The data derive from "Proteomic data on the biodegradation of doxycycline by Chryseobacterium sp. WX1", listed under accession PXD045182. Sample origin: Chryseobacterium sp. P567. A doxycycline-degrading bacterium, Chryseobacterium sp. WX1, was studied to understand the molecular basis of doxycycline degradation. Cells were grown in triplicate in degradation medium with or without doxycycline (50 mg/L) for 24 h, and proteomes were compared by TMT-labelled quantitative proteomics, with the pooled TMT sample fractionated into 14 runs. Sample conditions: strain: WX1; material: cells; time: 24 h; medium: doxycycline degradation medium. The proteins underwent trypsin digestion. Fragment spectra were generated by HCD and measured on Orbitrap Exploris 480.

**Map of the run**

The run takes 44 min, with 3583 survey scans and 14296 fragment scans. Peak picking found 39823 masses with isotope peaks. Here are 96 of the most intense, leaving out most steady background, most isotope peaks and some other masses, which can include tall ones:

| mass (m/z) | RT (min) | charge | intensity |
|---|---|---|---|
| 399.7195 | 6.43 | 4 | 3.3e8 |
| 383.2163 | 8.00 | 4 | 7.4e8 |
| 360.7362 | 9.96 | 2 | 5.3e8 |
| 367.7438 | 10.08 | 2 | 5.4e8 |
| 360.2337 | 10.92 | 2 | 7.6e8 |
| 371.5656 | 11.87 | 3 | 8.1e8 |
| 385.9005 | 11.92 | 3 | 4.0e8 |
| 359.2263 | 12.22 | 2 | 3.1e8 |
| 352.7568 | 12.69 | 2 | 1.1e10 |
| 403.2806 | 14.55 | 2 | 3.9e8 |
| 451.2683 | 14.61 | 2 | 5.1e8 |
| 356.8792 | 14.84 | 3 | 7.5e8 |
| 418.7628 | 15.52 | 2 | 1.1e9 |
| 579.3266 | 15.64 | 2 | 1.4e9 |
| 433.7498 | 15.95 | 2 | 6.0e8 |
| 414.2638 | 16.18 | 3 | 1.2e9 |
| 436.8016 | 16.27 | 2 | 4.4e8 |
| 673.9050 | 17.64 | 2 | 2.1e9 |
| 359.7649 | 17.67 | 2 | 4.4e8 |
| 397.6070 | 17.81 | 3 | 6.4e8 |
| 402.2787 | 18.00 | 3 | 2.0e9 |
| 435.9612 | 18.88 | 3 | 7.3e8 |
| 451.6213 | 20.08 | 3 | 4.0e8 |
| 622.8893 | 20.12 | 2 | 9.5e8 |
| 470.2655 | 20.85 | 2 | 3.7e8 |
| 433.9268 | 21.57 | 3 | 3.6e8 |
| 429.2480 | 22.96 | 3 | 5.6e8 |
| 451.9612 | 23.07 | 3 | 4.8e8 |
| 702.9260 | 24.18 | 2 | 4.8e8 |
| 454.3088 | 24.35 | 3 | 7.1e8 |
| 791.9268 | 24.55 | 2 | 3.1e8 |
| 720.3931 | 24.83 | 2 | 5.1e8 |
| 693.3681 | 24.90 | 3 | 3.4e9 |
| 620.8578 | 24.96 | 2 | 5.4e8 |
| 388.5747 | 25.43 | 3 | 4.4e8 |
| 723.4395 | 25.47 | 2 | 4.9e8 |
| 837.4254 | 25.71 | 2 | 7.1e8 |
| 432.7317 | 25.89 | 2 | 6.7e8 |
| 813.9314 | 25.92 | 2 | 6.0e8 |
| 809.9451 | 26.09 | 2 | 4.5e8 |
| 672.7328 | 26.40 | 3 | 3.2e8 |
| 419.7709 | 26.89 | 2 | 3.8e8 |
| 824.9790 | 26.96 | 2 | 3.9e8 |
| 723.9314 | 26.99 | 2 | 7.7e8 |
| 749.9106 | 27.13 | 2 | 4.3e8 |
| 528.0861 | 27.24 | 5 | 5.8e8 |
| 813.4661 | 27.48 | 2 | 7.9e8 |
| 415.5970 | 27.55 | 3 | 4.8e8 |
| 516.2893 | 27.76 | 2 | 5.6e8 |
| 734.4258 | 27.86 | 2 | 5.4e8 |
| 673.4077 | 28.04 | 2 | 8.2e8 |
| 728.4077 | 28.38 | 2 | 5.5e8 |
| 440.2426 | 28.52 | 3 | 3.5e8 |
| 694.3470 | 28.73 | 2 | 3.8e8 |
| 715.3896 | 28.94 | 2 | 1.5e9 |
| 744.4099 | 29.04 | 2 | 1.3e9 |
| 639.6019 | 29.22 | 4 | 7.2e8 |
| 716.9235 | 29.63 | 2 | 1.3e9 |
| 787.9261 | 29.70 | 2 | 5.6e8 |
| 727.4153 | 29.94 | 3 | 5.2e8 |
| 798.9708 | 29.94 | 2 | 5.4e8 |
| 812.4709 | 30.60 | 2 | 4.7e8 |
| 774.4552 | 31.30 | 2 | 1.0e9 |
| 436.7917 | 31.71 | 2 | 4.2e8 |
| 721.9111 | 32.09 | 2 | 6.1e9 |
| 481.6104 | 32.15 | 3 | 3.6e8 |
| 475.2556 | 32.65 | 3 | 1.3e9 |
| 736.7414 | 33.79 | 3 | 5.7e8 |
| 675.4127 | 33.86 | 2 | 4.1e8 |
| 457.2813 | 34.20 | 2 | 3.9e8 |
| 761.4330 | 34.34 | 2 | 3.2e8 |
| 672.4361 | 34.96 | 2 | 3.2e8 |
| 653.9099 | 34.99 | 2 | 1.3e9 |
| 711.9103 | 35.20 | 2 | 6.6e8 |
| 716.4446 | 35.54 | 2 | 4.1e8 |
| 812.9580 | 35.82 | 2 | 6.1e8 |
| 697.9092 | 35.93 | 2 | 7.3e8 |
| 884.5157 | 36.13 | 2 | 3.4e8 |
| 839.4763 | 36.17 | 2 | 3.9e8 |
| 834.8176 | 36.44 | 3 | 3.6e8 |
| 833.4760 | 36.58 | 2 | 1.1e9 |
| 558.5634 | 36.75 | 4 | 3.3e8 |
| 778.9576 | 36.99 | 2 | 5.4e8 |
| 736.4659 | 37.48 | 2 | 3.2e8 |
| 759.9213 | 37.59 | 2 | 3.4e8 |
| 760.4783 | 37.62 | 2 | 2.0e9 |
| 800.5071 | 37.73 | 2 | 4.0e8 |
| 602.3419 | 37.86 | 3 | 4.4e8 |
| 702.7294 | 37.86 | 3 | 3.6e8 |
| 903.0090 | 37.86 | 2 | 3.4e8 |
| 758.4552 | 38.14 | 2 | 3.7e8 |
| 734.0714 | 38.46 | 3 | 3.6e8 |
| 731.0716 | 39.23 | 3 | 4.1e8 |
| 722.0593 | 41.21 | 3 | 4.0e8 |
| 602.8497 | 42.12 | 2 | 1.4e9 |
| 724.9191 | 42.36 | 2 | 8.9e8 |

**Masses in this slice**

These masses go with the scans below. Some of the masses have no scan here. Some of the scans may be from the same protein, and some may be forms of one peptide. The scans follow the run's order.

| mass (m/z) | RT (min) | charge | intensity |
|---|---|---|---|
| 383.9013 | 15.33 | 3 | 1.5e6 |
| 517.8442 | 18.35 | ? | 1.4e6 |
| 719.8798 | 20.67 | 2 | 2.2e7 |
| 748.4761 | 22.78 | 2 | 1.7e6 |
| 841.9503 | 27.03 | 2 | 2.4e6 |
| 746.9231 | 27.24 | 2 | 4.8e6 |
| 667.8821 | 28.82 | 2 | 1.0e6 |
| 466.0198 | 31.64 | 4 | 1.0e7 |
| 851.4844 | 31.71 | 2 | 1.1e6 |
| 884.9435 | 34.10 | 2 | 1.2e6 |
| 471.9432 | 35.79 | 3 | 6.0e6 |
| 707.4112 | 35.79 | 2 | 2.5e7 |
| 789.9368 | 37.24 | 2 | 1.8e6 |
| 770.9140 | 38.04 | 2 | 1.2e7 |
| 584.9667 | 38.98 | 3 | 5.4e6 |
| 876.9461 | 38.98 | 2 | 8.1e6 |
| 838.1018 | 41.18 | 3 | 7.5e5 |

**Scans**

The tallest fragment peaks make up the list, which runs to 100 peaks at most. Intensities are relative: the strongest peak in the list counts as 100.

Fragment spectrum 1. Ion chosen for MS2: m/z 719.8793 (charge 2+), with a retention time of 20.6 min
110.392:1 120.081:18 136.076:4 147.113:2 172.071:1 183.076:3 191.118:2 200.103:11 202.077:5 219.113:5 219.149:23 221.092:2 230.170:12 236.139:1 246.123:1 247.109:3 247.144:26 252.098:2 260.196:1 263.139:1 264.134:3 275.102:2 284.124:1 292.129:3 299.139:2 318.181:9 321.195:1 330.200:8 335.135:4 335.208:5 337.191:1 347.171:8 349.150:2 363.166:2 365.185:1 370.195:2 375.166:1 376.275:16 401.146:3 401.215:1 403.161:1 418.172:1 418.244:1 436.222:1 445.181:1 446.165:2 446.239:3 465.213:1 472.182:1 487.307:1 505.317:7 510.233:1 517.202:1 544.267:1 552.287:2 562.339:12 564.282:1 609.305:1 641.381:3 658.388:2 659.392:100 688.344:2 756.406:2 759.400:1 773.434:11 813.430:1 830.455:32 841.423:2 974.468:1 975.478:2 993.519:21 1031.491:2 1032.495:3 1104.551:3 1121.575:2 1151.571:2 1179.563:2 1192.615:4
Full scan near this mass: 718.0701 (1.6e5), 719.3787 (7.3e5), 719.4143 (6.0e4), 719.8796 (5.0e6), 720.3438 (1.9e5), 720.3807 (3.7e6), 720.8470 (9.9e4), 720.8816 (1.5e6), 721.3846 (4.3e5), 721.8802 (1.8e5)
Peak labels: 376.28 [y1]; 505.32 [y2]; 562.34 [y3]; 659.39 [y4]; 773.43 [y5]; 830.46 [y6]; 993.52 [y7]; 1121.58 [y8]; 1192.62 [y9]; 247.14 [b2]; 318.18 [b3]; 446.24 [b4]; 609.31 [b5]; 487.31 [y2-H2O]; 641.38 [y4-H2O]; 756.41 [y5-NH3]; 813.43 [y6-NH3]; 1104.55 [y8-NH3]; 552.29 [y8-H2O++]; 219.15 [a2]; 418.24 [a4]; 172.07 [internal GN]; 191.12 [internal FA-CO]; 200.10 [internal AQ]; 219.11 [internal FA]; 221.09 [internal YG]; 264.13 [internal QY-CO]; 284.12 [internal PGE]; 292.13 [internal QY]; 335.14 [internal YGN]; 347.17 [internal FAQ]; 349.15 [internal QYG]; 363.17 [internal AQY]; 510.23 [internal FAQY]; 120.08 [imm(F)]; 136.08 [imm(Y)]; 230.17 [tag ion]
Match: VFAQYGNPGEK(tmt) (prob. 0.99)
Source protein: Thioredoxin family protein (EU348_07575, A0A411DKZ0, Chryseobacterium indologenes)

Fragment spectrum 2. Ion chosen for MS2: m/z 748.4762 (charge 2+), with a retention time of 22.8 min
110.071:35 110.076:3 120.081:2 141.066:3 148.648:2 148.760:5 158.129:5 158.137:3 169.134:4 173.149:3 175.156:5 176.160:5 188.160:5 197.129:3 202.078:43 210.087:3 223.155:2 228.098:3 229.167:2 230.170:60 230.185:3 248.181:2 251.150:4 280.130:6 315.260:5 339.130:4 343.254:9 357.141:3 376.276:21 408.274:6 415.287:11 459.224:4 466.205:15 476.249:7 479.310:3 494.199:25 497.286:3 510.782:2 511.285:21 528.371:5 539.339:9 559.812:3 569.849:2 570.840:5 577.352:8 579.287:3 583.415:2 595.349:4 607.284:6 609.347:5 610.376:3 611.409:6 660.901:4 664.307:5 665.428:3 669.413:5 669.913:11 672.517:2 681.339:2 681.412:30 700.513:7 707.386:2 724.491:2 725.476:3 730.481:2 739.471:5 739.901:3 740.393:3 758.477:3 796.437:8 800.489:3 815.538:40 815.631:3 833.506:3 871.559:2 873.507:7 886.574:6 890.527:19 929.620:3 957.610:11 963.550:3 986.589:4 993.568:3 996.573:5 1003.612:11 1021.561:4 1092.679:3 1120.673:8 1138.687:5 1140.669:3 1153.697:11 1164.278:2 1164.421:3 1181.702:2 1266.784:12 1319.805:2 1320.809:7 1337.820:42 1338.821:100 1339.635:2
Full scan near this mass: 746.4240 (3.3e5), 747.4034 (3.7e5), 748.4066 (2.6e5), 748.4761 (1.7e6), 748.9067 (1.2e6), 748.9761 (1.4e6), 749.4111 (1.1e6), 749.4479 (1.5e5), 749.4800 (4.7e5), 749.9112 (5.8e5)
Peak labels: 376.28 [y1]; 539.34 [y2]; 610.38 [y3]; 681.41 [y4]; 796.44 [y5]; 1153.70 [y6]; 577.35 [y6++]; 343.25 [b1]; 700.51 [b2]; 815.54 [b3]; 886.57 [b4]; 957.61 [b5]; 479.31 [b5++]; 1120.67 [b6]; 315.26 [a1]; 672.52 [a2]; 929.62 [a5]; 1092.68 [a6]; 739.47 [precursor-H2O++]; 230.17 [tag ion]
Match: (tmt)-IK(tmt)DAAYK(tmt) (prob. 0.98)
Source protein: Large ribosomal subunit protein bL19 (rplS, A0A1Z3VXZ7, Chryseobacterium indologenes)

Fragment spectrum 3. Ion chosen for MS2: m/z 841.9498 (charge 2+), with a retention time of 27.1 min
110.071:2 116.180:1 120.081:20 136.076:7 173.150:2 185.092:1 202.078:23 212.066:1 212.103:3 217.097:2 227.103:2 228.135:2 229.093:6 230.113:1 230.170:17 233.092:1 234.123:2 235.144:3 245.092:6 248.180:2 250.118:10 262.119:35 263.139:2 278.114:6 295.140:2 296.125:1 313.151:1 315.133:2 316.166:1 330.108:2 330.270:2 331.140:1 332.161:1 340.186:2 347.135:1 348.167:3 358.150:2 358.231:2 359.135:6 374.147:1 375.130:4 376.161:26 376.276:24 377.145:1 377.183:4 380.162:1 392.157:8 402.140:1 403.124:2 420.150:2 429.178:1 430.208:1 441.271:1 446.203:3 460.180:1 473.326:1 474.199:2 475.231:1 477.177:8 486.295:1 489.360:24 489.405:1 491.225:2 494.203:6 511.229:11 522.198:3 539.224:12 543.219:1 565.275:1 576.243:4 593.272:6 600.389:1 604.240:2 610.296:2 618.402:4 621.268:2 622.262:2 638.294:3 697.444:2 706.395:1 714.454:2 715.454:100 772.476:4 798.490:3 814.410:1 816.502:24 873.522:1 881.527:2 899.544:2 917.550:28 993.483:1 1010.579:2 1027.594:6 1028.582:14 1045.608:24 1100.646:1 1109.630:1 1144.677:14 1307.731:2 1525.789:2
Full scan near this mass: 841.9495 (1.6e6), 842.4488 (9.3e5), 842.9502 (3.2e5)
Peak labels: 376.28 [y1]; 489.36 [y2]; 618.40 [y3]; 715.45 [y4]; 816.50 [y5]; 917.55 [y6]; 1045.61 [y7]; 1144.68 [y8]; 1307.73 [y9]; 262.12 [b2]; 376.16 [b3]; 539.22 [b4]; 638.29 [b5]; 600.39 [y3-H2O]; 697.44 [y4-H2O]; 798.49 [y5-H2O]; 899.54 [y6-H2O]; 1027.59 [y7-H2O]; 1028.58 [y7-NH3]; 245.09 [b2-NH3]; 358.15 [b3-H2O]; 359.14 [b3-NH3]; 522.20 [b4-NH3]; 621.27 [b5-NH3]; 234.12 [a2]; 348.17 [a3]; 511.23 [a4]; 610.30 [a5]; 212.10 [internal QT-H2O]; 227.10 [internal PE]; 228.14 [internal VQ]; 229.09 [internal NN]; 230.11 [internal QT]; 235.14 [internal YV-CO]; 250.12 [internal NY-CO]; 263.14 [internal YV]; 278.11 [internal NY]; 340.19 [internal PEL]; 377.18 [internal NYV]; 392.16 [internal NNY]; 491.23 [internal NNYV]; 120.08 [imm(F)]; 136.08 [imm(Y)]; 230.17 [tag ion]
Match: FNNYVQTTPELK(tmt) (prob. 0.99)
Source protein: Thioredoxin family protein (EU348_07575, A0A411DKZ0, Chryseobacterium indologenes)

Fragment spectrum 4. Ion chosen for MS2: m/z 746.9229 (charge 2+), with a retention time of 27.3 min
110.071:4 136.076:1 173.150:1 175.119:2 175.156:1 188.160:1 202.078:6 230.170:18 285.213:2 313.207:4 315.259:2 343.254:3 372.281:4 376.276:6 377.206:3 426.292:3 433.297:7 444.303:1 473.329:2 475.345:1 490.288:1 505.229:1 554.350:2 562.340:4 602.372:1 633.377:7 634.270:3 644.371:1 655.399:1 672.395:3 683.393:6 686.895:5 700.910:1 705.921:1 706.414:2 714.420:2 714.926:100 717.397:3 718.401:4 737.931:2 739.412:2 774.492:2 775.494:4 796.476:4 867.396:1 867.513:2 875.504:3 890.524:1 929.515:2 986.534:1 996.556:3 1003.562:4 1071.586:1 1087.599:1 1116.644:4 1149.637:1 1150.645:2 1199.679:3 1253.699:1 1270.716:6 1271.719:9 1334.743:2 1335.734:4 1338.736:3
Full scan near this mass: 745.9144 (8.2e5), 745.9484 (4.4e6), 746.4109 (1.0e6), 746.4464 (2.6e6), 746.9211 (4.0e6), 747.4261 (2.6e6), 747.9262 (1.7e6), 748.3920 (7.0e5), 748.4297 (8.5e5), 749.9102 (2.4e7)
Peak labels: 376.28 [y1]; 433.30 [y2]; 562.34 [y3]; 633.38 [y4]; 875.50 [y6]; 1003.56 [y7]; 1116.64 [y8]; 377.21 [b1]; 490.29 [b2]; 986.53 [y7-NH3]; 426.29 [b2-CH4SO]; 554.35 [b3-CH4SO]; 683.39 [b4-CH4SO]; 796.48 [b5-CH4SO]; 867.51 [b6-CH4SO]; 996.56 [b7-CH4SO]; 714.93 [precursor-CH4SO++]; 230.17 [tag ion]
Match: (tmt)-M(ox)IQEIAEGK(tmt) (prob. 0.90)
Source protein: Phenylalanine--tRNA ligase beta subunit (pheT, A0A411DMG8, Chryseobacterium indologenes)

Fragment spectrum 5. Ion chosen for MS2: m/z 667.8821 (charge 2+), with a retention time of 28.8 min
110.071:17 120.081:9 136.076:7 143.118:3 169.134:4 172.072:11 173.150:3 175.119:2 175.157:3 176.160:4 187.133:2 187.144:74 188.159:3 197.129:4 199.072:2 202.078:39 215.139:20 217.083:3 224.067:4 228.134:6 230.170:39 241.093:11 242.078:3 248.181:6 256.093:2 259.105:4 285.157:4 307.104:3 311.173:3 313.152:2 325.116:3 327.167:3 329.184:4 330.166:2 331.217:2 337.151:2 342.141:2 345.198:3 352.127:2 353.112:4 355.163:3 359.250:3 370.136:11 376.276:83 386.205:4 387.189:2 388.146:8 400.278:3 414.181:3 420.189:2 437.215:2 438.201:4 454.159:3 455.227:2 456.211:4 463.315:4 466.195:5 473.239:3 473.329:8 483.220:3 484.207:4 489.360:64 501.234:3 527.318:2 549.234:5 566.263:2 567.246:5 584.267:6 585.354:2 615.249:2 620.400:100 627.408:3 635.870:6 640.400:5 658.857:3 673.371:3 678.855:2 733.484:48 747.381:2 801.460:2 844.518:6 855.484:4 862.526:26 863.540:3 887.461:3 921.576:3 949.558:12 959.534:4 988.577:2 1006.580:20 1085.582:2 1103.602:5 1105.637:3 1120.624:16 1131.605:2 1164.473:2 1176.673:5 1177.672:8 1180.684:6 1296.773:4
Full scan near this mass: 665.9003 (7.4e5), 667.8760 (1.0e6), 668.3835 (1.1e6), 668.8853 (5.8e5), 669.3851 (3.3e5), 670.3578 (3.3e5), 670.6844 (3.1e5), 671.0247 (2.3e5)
Peak labels: 376.28 [y1]; 489.36 [y2]; 620.40 [y3]; 733.48 [y4]; 862.53 [y5]; 949.56 [y6]; 1006.58 [y7]; 1120.62 [y8]; 215.14 [b2]; 329.18 [b3]; 386.21 [b4]; 473.24 [b5]; 359.25 [y1-NH3]; 844.52 [y5-H2O]; 988.58 [y7-H2O]; 1103.60 [y8-NH3]; 197.13 [b2-H2O]; 311.17 [b3-H2O]; 455.23 [b5-H2O]; 456.21 [b5-NH3]; 584.27 [b6-H2O]; 187.14 [a2]; 172.07 [internal NG]; 199.07 [internal SE-H2O]; 217.08 [internal SE]; 228.13 [internal LN]; 241.09 [internal NGS-H2O]; 259.11 [internal NGS]; 285.16 [internal LNG]; 330.17 [internal SEI]; 387.19 [internal GSEI]; 388.15 [internal NGSE]; 230.17 [tag ion]
Match: TLNGSEIMIK(tmt) (prob. 0.99)
Source protein: Phenylalanine--tRNA ligase beta subunit (pheT, A0A411DMG8, Chryseobacterium indologenes)

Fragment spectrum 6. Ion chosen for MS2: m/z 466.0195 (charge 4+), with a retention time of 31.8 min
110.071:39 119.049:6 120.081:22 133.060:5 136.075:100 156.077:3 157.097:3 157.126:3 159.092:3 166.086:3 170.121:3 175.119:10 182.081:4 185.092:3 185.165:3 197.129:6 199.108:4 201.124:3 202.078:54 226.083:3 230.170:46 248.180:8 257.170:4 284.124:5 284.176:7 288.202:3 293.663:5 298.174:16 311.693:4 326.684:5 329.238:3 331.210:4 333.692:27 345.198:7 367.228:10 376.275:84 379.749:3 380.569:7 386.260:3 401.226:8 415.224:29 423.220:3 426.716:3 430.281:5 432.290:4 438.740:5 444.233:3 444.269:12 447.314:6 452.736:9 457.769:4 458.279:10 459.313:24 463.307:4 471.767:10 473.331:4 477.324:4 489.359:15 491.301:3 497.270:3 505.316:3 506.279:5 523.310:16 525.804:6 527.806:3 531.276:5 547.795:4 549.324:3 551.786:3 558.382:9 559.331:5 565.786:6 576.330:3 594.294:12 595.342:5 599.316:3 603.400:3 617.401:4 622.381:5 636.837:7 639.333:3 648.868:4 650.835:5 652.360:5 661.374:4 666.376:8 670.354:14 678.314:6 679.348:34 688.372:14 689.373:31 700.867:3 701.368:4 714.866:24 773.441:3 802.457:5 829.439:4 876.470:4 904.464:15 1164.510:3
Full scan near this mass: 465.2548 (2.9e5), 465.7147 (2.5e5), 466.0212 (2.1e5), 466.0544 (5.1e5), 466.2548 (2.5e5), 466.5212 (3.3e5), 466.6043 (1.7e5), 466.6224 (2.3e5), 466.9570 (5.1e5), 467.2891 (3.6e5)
Peak labels: 376.28 [y1]; 489.36 [y2]; 345.20 [b1]; 458.28 [b2]; 595.34 [b3]; 298.17 [b3++]; 666.38 [b4]; 333.69 [b4++]; 829.44 [b5]; 415.22 [b5++]; 471.77 [b6++]; 506.28 [b7-H2O++]; 430.28 [a2]; 110.07 [imm(H)]; 136.08 [imm(Y)]; 230.17 [tag ion]
Match: (tmt)-DLHAYLSTNQLK(tmt) (prob. 0.99)
Source protein: Phenylalanine--tRNA ligase beta subunit (pheT, A0A411DMG8, Chryseobacterium indologenes)

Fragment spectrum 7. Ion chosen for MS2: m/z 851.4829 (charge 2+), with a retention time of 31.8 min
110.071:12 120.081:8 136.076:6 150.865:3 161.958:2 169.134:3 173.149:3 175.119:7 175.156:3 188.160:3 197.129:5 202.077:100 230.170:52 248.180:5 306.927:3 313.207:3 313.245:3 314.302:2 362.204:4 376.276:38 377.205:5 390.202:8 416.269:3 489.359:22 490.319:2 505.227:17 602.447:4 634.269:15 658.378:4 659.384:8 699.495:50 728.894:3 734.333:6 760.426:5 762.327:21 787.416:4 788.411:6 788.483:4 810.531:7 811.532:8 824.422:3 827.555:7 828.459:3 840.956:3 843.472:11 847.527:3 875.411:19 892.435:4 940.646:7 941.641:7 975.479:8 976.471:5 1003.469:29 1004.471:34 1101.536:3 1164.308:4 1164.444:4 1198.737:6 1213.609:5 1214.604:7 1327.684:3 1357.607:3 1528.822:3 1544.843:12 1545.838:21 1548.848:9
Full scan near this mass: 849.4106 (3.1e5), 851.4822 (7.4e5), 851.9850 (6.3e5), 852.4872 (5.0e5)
Peak labels: 376.28 [y1]; 489.36 [y2]; 602.45 [y3]; 699.50 [y4]; 827.56 [y5]; 940.65 [y6]; 390.20 [b1]; 505.23 [b2]; 634.27 [b3]; 762.33 [b4]; 875.41 [b5]; 1003.47 [b6]; 1213.61 [b8]; 810.53 [y5-NH3]; 362.20 [a1]; 734.33 [a4]; 975.48 [a6]; 230.17 [tag ion]; 941.64 [y6 isotope]; 1004.47 [b6 isotope]; 1214.60 [b8 isotope]
Match: (tmt)-C(cam)DEQLQPILK(tmt) (prob. 0.99)
Source protein: Glycosyltransferase (EG352_12725, A0A1Z3W525, Chryseobacterium indologenes)

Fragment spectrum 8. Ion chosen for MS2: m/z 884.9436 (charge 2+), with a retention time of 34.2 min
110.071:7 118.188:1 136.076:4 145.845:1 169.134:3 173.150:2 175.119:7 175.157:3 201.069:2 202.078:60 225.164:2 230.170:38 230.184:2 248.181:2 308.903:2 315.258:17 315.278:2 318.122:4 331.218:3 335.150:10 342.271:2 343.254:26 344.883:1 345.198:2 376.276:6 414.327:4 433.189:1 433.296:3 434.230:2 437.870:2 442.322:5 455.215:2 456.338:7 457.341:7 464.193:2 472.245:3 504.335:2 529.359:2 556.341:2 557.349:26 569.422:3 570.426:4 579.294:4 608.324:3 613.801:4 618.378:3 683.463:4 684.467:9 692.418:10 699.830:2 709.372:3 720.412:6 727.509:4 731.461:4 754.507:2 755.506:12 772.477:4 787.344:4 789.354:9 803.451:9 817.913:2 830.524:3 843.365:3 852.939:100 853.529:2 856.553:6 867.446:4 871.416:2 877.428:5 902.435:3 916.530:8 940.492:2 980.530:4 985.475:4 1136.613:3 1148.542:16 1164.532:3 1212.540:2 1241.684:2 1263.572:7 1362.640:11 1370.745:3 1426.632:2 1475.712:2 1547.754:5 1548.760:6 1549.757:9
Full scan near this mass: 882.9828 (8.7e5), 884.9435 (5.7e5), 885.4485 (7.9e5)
Peak labels: 175.12 [y1]; 335.15 [y2]; 464.19 [y3]; 789.35 [y6]; 902.44 [y7]; 1212.54 [y9]; 1426.63 [y11]; 343.25 [b1]; 442.32 [b2]; 557.35 [b3]; 720.41 [b4]; 867.45 [b5]; 980.53 [b6]; 318.12 [y2-NH3]; 985.48 [y8-CH4SO]; 1148.54 [y9-CH4SO]; 1263.57 [y10-CH4SO]; 1362.64 [y11-CH4SO]; 803.45 [b5-CH4SO]; 916.53 [b6-CH4SO]; 1370.75 [b10-CH4SO]; 315.26 [a1]; 414.33 [a2]; 529.36 [a3]; 692.42 [a4]; 852.94 [precursor-CH4SO++]; 455.22 [internal PVEE]; 136.08 [imm(Y)]; 230.17 [tag ion]
Match: (tmt)-IVDYM(ox)LPVEEC(cam)R (prob. 0.99)
Source protein: Uncharacterized protein (EU348_05625, A0A411DK28, Chryseobacterium indologenes)

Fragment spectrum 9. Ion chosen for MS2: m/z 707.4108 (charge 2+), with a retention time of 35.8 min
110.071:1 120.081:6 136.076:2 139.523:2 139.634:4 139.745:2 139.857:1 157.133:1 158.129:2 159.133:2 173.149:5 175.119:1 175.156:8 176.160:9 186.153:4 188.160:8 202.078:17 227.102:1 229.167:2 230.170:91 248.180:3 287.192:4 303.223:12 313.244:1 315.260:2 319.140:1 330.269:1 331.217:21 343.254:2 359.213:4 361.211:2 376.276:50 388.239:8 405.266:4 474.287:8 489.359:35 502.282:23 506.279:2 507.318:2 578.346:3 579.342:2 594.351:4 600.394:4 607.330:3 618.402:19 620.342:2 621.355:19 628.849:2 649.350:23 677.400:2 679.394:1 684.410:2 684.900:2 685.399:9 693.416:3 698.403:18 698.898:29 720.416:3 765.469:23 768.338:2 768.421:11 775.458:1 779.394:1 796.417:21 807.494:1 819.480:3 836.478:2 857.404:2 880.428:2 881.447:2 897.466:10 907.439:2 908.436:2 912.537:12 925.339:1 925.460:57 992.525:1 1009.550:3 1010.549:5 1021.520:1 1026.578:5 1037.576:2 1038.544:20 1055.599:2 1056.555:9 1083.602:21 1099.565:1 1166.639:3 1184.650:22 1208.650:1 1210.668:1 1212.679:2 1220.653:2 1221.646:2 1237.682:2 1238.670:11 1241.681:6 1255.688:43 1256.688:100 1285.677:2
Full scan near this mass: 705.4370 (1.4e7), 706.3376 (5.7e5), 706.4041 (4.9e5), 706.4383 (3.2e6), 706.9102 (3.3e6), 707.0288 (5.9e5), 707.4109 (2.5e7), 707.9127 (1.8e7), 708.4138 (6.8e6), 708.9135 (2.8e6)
Peak labels: 376.28 [y1]; 489.36 [y2]; 618.40 [y3]; 765.47 [y4]; 912.54 [y5]; 1026.58 [y6]; 1083.60 [y7]; 331.22 [b1]; 388.24 [b2]; 502.28 [b3]; 649.35 [b4]; 796.42 [b5]; 925.46 [b6]; 1038.54 [b7]; 600.39 [y3-H2O]; 1009.55 [y6-NH3]; 779.39 [b5-NH3]; 908.44 [b6-NH3]; 1021.52 [b7-NH3]; 303.22 [a1]; 474.29 [a3]; 621.36 [a4]; 768.42 [a5]; 897.47 [a6]; 1010.55 [a7]; 698.40 [precursor-H2O++]; 698.90 [precursor-NH3++]; 319.14 [internal GNF]; 120.08 [imm(F)]; 230.17 [tag ion]
Match: (tmt)-TGNFFEIK(tmt) (prob. 0.99)
Source protein: Phenylalanine--tRNA ligase beta subunit (pheT, A0A411DMG8, Chryseobacterium indologenes)

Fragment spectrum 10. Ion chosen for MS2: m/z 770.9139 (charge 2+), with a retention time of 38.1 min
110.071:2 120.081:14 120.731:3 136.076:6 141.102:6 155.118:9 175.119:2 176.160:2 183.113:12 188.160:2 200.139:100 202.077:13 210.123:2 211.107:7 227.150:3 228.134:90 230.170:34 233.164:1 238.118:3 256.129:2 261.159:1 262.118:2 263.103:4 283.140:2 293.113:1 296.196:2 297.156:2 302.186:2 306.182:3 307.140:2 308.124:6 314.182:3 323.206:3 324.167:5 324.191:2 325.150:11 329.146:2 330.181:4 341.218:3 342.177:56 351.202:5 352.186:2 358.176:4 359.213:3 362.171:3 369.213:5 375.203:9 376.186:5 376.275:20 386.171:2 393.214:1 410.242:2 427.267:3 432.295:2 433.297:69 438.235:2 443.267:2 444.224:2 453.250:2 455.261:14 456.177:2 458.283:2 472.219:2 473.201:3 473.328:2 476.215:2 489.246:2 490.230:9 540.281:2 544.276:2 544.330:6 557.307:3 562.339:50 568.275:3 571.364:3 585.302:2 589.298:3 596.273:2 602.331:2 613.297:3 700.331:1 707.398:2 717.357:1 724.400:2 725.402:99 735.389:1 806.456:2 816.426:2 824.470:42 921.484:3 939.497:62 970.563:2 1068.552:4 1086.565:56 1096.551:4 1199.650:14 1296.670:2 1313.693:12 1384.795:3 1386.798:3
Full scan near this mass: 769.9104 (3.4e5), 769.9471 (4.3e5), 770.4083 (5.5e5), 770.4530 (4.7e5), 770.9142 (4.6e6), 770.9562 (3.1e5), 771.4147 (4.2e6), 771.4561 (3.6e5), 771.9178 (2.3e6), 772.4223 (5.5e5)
Peak labels: 376.28 [y1]; 433.30 [y2]; 562.34 [y3]; 725.40 [y4]; 824.47 [y5]; 939.50 [y6]; 1086.57 [y7]; 1199.65 [y8]; 1313.69 [y9]; 228.13 [b2]; 342.18 [b3]; 455.26 [b4]; 602.33 [b5]; 717.36 [b6]; 816.43 [b7]; 544.33 [y3-H2O]; 707.40 [y4-H2O]; 806.46 [y5-H2O]; 921.48 [y6-H2O]; 1068.55 [y7-H2O]; 1296.67 [y9-NH3]; 210.12 [b2-H2O]; 211.11 [b2-NH3]; 324.17 [b3-H2O]; 325.15 [b3-NH3]; 438.24 [b4-NH3]; 585.30 [b5-NH3]; 700.33 [b6-NH3]; 200.14 [a2]; 314.18 [a3]; 427.27 [a4]; 233.16 [internal LF-CO]; 261.16 [internal LF]; 263.10 [internal FD]; 293.11 [internal YE]; 341.22 [internal INL]; 362.17 [internal FDV]; 375.20 [internal NLF]; 376.19 [internal LFD]; 490.23 [internal NLFD]; 120.08 [imm(F)]; 136.08 [imm(Y)]; 230.17 [tag ion]
Match: NINLFDVYEGK(tmt) (prob. 0.99)
Source protein: Phenylalanine--tRNA ligase beta subunit (pheT, A0A411DMG8, Chryseobacterium indologenes)

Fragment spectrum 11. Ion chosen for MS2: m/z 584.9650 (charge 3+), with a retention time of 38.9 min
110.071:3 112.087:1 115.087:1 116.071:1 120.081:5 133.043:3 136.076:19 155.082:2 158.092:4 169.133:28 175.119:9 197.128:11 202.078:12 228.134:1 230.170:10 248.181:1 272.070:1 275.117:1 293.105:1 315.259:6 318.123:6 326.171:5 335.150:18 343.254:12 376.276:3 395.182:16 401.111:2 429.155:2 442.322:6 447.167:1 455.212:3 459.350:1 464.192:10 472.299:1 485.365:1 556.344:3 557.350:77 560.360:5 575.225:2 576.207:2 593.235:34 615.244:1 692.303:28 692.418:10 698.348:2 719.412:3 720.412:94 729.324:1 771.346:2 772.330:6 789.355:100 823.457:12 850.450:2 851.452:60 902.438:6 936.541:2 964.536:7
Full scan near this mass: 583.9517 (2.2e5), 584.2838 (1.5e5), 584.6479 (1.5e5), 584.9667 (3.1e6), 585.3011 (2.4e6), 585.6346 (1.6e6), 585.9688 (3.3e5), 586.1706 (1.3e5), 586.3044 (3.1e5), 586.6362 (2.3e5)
Relative to scan 8, this peptide measures about 16.00 Da lighter. Shared peaks include scan 8's b2, b3, b4, y1, y2, y3, y6 and y7. Shifted by that mass: scan 8's b5 to 851.45, b6 to 964.54.
Peak labels: 175.12 [y1]; 335.15 [y2]; 464.19 [y3]; 593.24 [y4]; 692.30 [y5]; 789.36 [y6]; 395.18 [y6++]; 902.44 [y7]; 343.25 [b1]; 442.32 [b2]; 557.35 [b3]; 720.41 [b4]; 851.45 [b5]; 964.54 [b6]; 158.09 [y1-NH3]; 318.12 [y2-NH3]; 447.17 [y3-NH3]; 575.23 [y4-H2O]; 576.21 [y4-NH3]; 771.35 [y6-H2O]; 772.33 [y6-NH3]; 315.26 [a1]; 692.42 [a4]; 823.46 [a5]; 936.54 [a6]; 169.13 [internal PV-CO]; 197.13 [internal PV]; 326.17 [internal PVE]; 455.21 [internal PVEE]; 615.24 [internal PVEEC(cam)]; 112.09 [imm(R-NH3)]; 133.04 [imm(C(cam))]; 136.08 [imm(Y)]; 230.17 [tag ion]
Match: (tmt)-IVDYMLPVEEC(cam)R (prob. 0.99)
Source protein: Uncharacterized protein (EU348_05625, A0A411DK28, Chryseobacterium indologenes)

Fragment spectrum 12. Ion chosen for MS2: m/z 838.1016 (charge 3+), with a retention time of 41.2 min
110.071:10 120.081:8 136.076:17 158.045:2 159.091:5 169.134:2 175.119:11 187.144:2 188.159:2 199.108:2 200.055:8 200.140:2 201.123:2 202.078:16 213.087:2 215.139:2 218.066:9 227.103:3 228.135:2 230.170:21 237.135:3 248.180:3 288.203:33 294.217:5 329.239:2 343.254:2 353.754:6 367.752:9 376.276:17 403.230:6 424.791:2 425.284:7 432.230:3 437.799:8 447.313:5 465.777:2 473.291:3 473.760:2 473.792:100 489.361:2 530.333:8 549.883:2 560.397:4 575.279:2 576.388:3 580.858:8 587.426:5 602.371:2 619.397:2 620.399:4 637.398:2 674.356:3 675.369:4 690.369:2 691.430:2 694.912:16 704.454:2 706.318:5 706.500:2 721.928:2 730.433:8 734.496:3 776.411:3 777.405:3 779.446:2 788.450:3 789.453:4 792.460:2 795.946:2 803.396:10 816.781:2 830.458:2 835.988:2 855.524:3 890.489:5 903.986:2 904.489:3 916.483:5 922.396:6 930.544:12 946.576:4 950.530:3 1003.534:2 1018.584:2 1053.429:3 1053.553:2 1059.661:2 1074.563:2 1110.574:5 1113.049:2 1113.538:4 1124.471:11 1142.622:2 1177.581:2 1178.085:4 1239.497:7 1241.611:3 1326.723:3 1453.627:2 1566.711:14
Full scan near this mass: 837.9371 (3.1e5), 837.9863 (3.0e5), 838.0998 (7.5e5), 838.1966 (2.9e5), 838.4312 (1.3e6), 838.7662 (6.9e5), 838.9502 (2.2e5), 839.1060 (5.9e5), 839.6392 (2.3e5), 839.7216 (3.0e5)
Peak labels: 175.12 [y1]; 288.20 [y2]; 403.23 [y3]; 575.28 [y5]; 706.32 [y6]; 922.40 [y8]; 1053.43 [y9]; 1124.47 [y10]; 1239.50 [y11]; 1453.63 [y13]; 1566.71 [y14]; 587.43 [b1]; 294.22 [b1++]; 734.50 [b2]; 367.75 [b2++]; 946.58 [b4]; 473.79 [b4++]; 1059.66 [b5]; 530.33 [b5++]; 580.86 [b6++]; 637.40 [b7++]; 694.91 [b8++]; 730.43 [b9++]; 795.95 [b10++]; 903.99 [b12++]; 1113.05 [b16++]; 830.46 [b11-H2O++]; 706.50 [a2]; 187.14 [internal LT-CO]; 213.09 [internal PN(deam)]; 215.14 [internal LT]; 120.08 [imm(F)]; 230.17 [tag ion]; 904.49 [b12++ isotope]
Match: (tmt)-K(tmt)FPN(deam)LTIDAMSEMGDDLR (prob. 0.99)
Source protein: Thioredoxin peroxidase (EG352_01650, A0A1Z3VZB8, Chryseobacterium indologenes)

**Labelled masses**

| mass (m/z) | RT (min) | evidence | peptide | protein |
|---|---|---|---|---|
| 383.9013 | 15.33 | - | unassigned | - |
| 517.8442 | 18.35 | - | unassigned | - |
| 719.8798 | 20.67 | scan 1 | VFAQYGNPGEK(tmt) | Thioredoxin family protein (A0A411DKZ0) |
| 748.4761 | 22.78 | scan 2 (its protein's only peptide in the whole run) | (tmt)-IK(tmt)DAAYK(tmt) | rplS (rests on one peptide) |
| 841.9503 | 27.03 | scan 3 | FNNYVQTTPELK(tmt) | Thioredoxin family protein (A0A411DKZ0) |
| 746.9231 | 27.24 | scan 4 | (tmt)-M(ox)IQEIAEGK(tmt) | pheT |
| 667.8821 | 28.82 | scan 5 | TLNGSEIMIK(tmt) | pheT |
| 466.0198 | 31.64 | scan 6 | (tmt)-DLHAYLSTNQLK(tmt) | pheT |
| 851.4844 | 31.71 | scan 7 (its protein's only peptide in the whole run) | (tmt)-C(cam)DEQLQPILK(tmt) | Glycosyltransferase (A0A1Z3W525) (rests on one peptide) |
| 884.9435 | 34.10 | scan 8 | (tmt)-IVDYM(ox)LPVEEC(cam)R | Uncharacterized protein (A0A411DK28) |
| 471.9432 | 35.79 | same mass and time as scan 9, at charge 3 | (tmt)-TGNFFEIK(tmt) | pheT |
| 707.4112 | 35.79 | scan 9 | (tmt)-TGNFFEIK(tmt) | pheT |
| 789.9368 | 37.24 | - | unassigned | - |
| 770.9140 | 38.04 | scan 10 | NINLFDVYEGK(tmt) | pheT |
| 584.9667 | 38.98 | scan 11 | (tmt)-IVDYMLPVEEC(cam)R | Uncharacterized protein (A0A411DK28) |
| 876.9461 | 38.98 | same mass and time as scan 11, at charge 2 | (tmt)-IVDYMLPVEEC(cam)R | Uncharacterized protein (A0A411DK28) |
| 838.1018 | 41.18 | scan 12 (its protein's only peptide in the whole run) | (tmt)-K(tmt)FPN(deam)LTIDAMSEMGDDLR | Thioredoxin peroxidase (A0A1Z3VZB8) (rests on one peptide) |

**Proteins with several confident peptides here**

- Scans 1 and 3: 2 peptides of Thioredoxin family protein (EU348_07575, A0A411DKZ0, Chryseobacterium indologenes). These scans cover residues 99-110 and 133-143 of its 190 residues.
- Scans 4, 5, 6, 9 and 10: 5 peptides of Phenylalanine--tRNA ligase beta subunit (pheT, A0A411DMG8, Chryseobacterium indologenes). These scans cover residues 106-113, 187-198, 310-319, 394-402 and 742-752 of its 800 residues.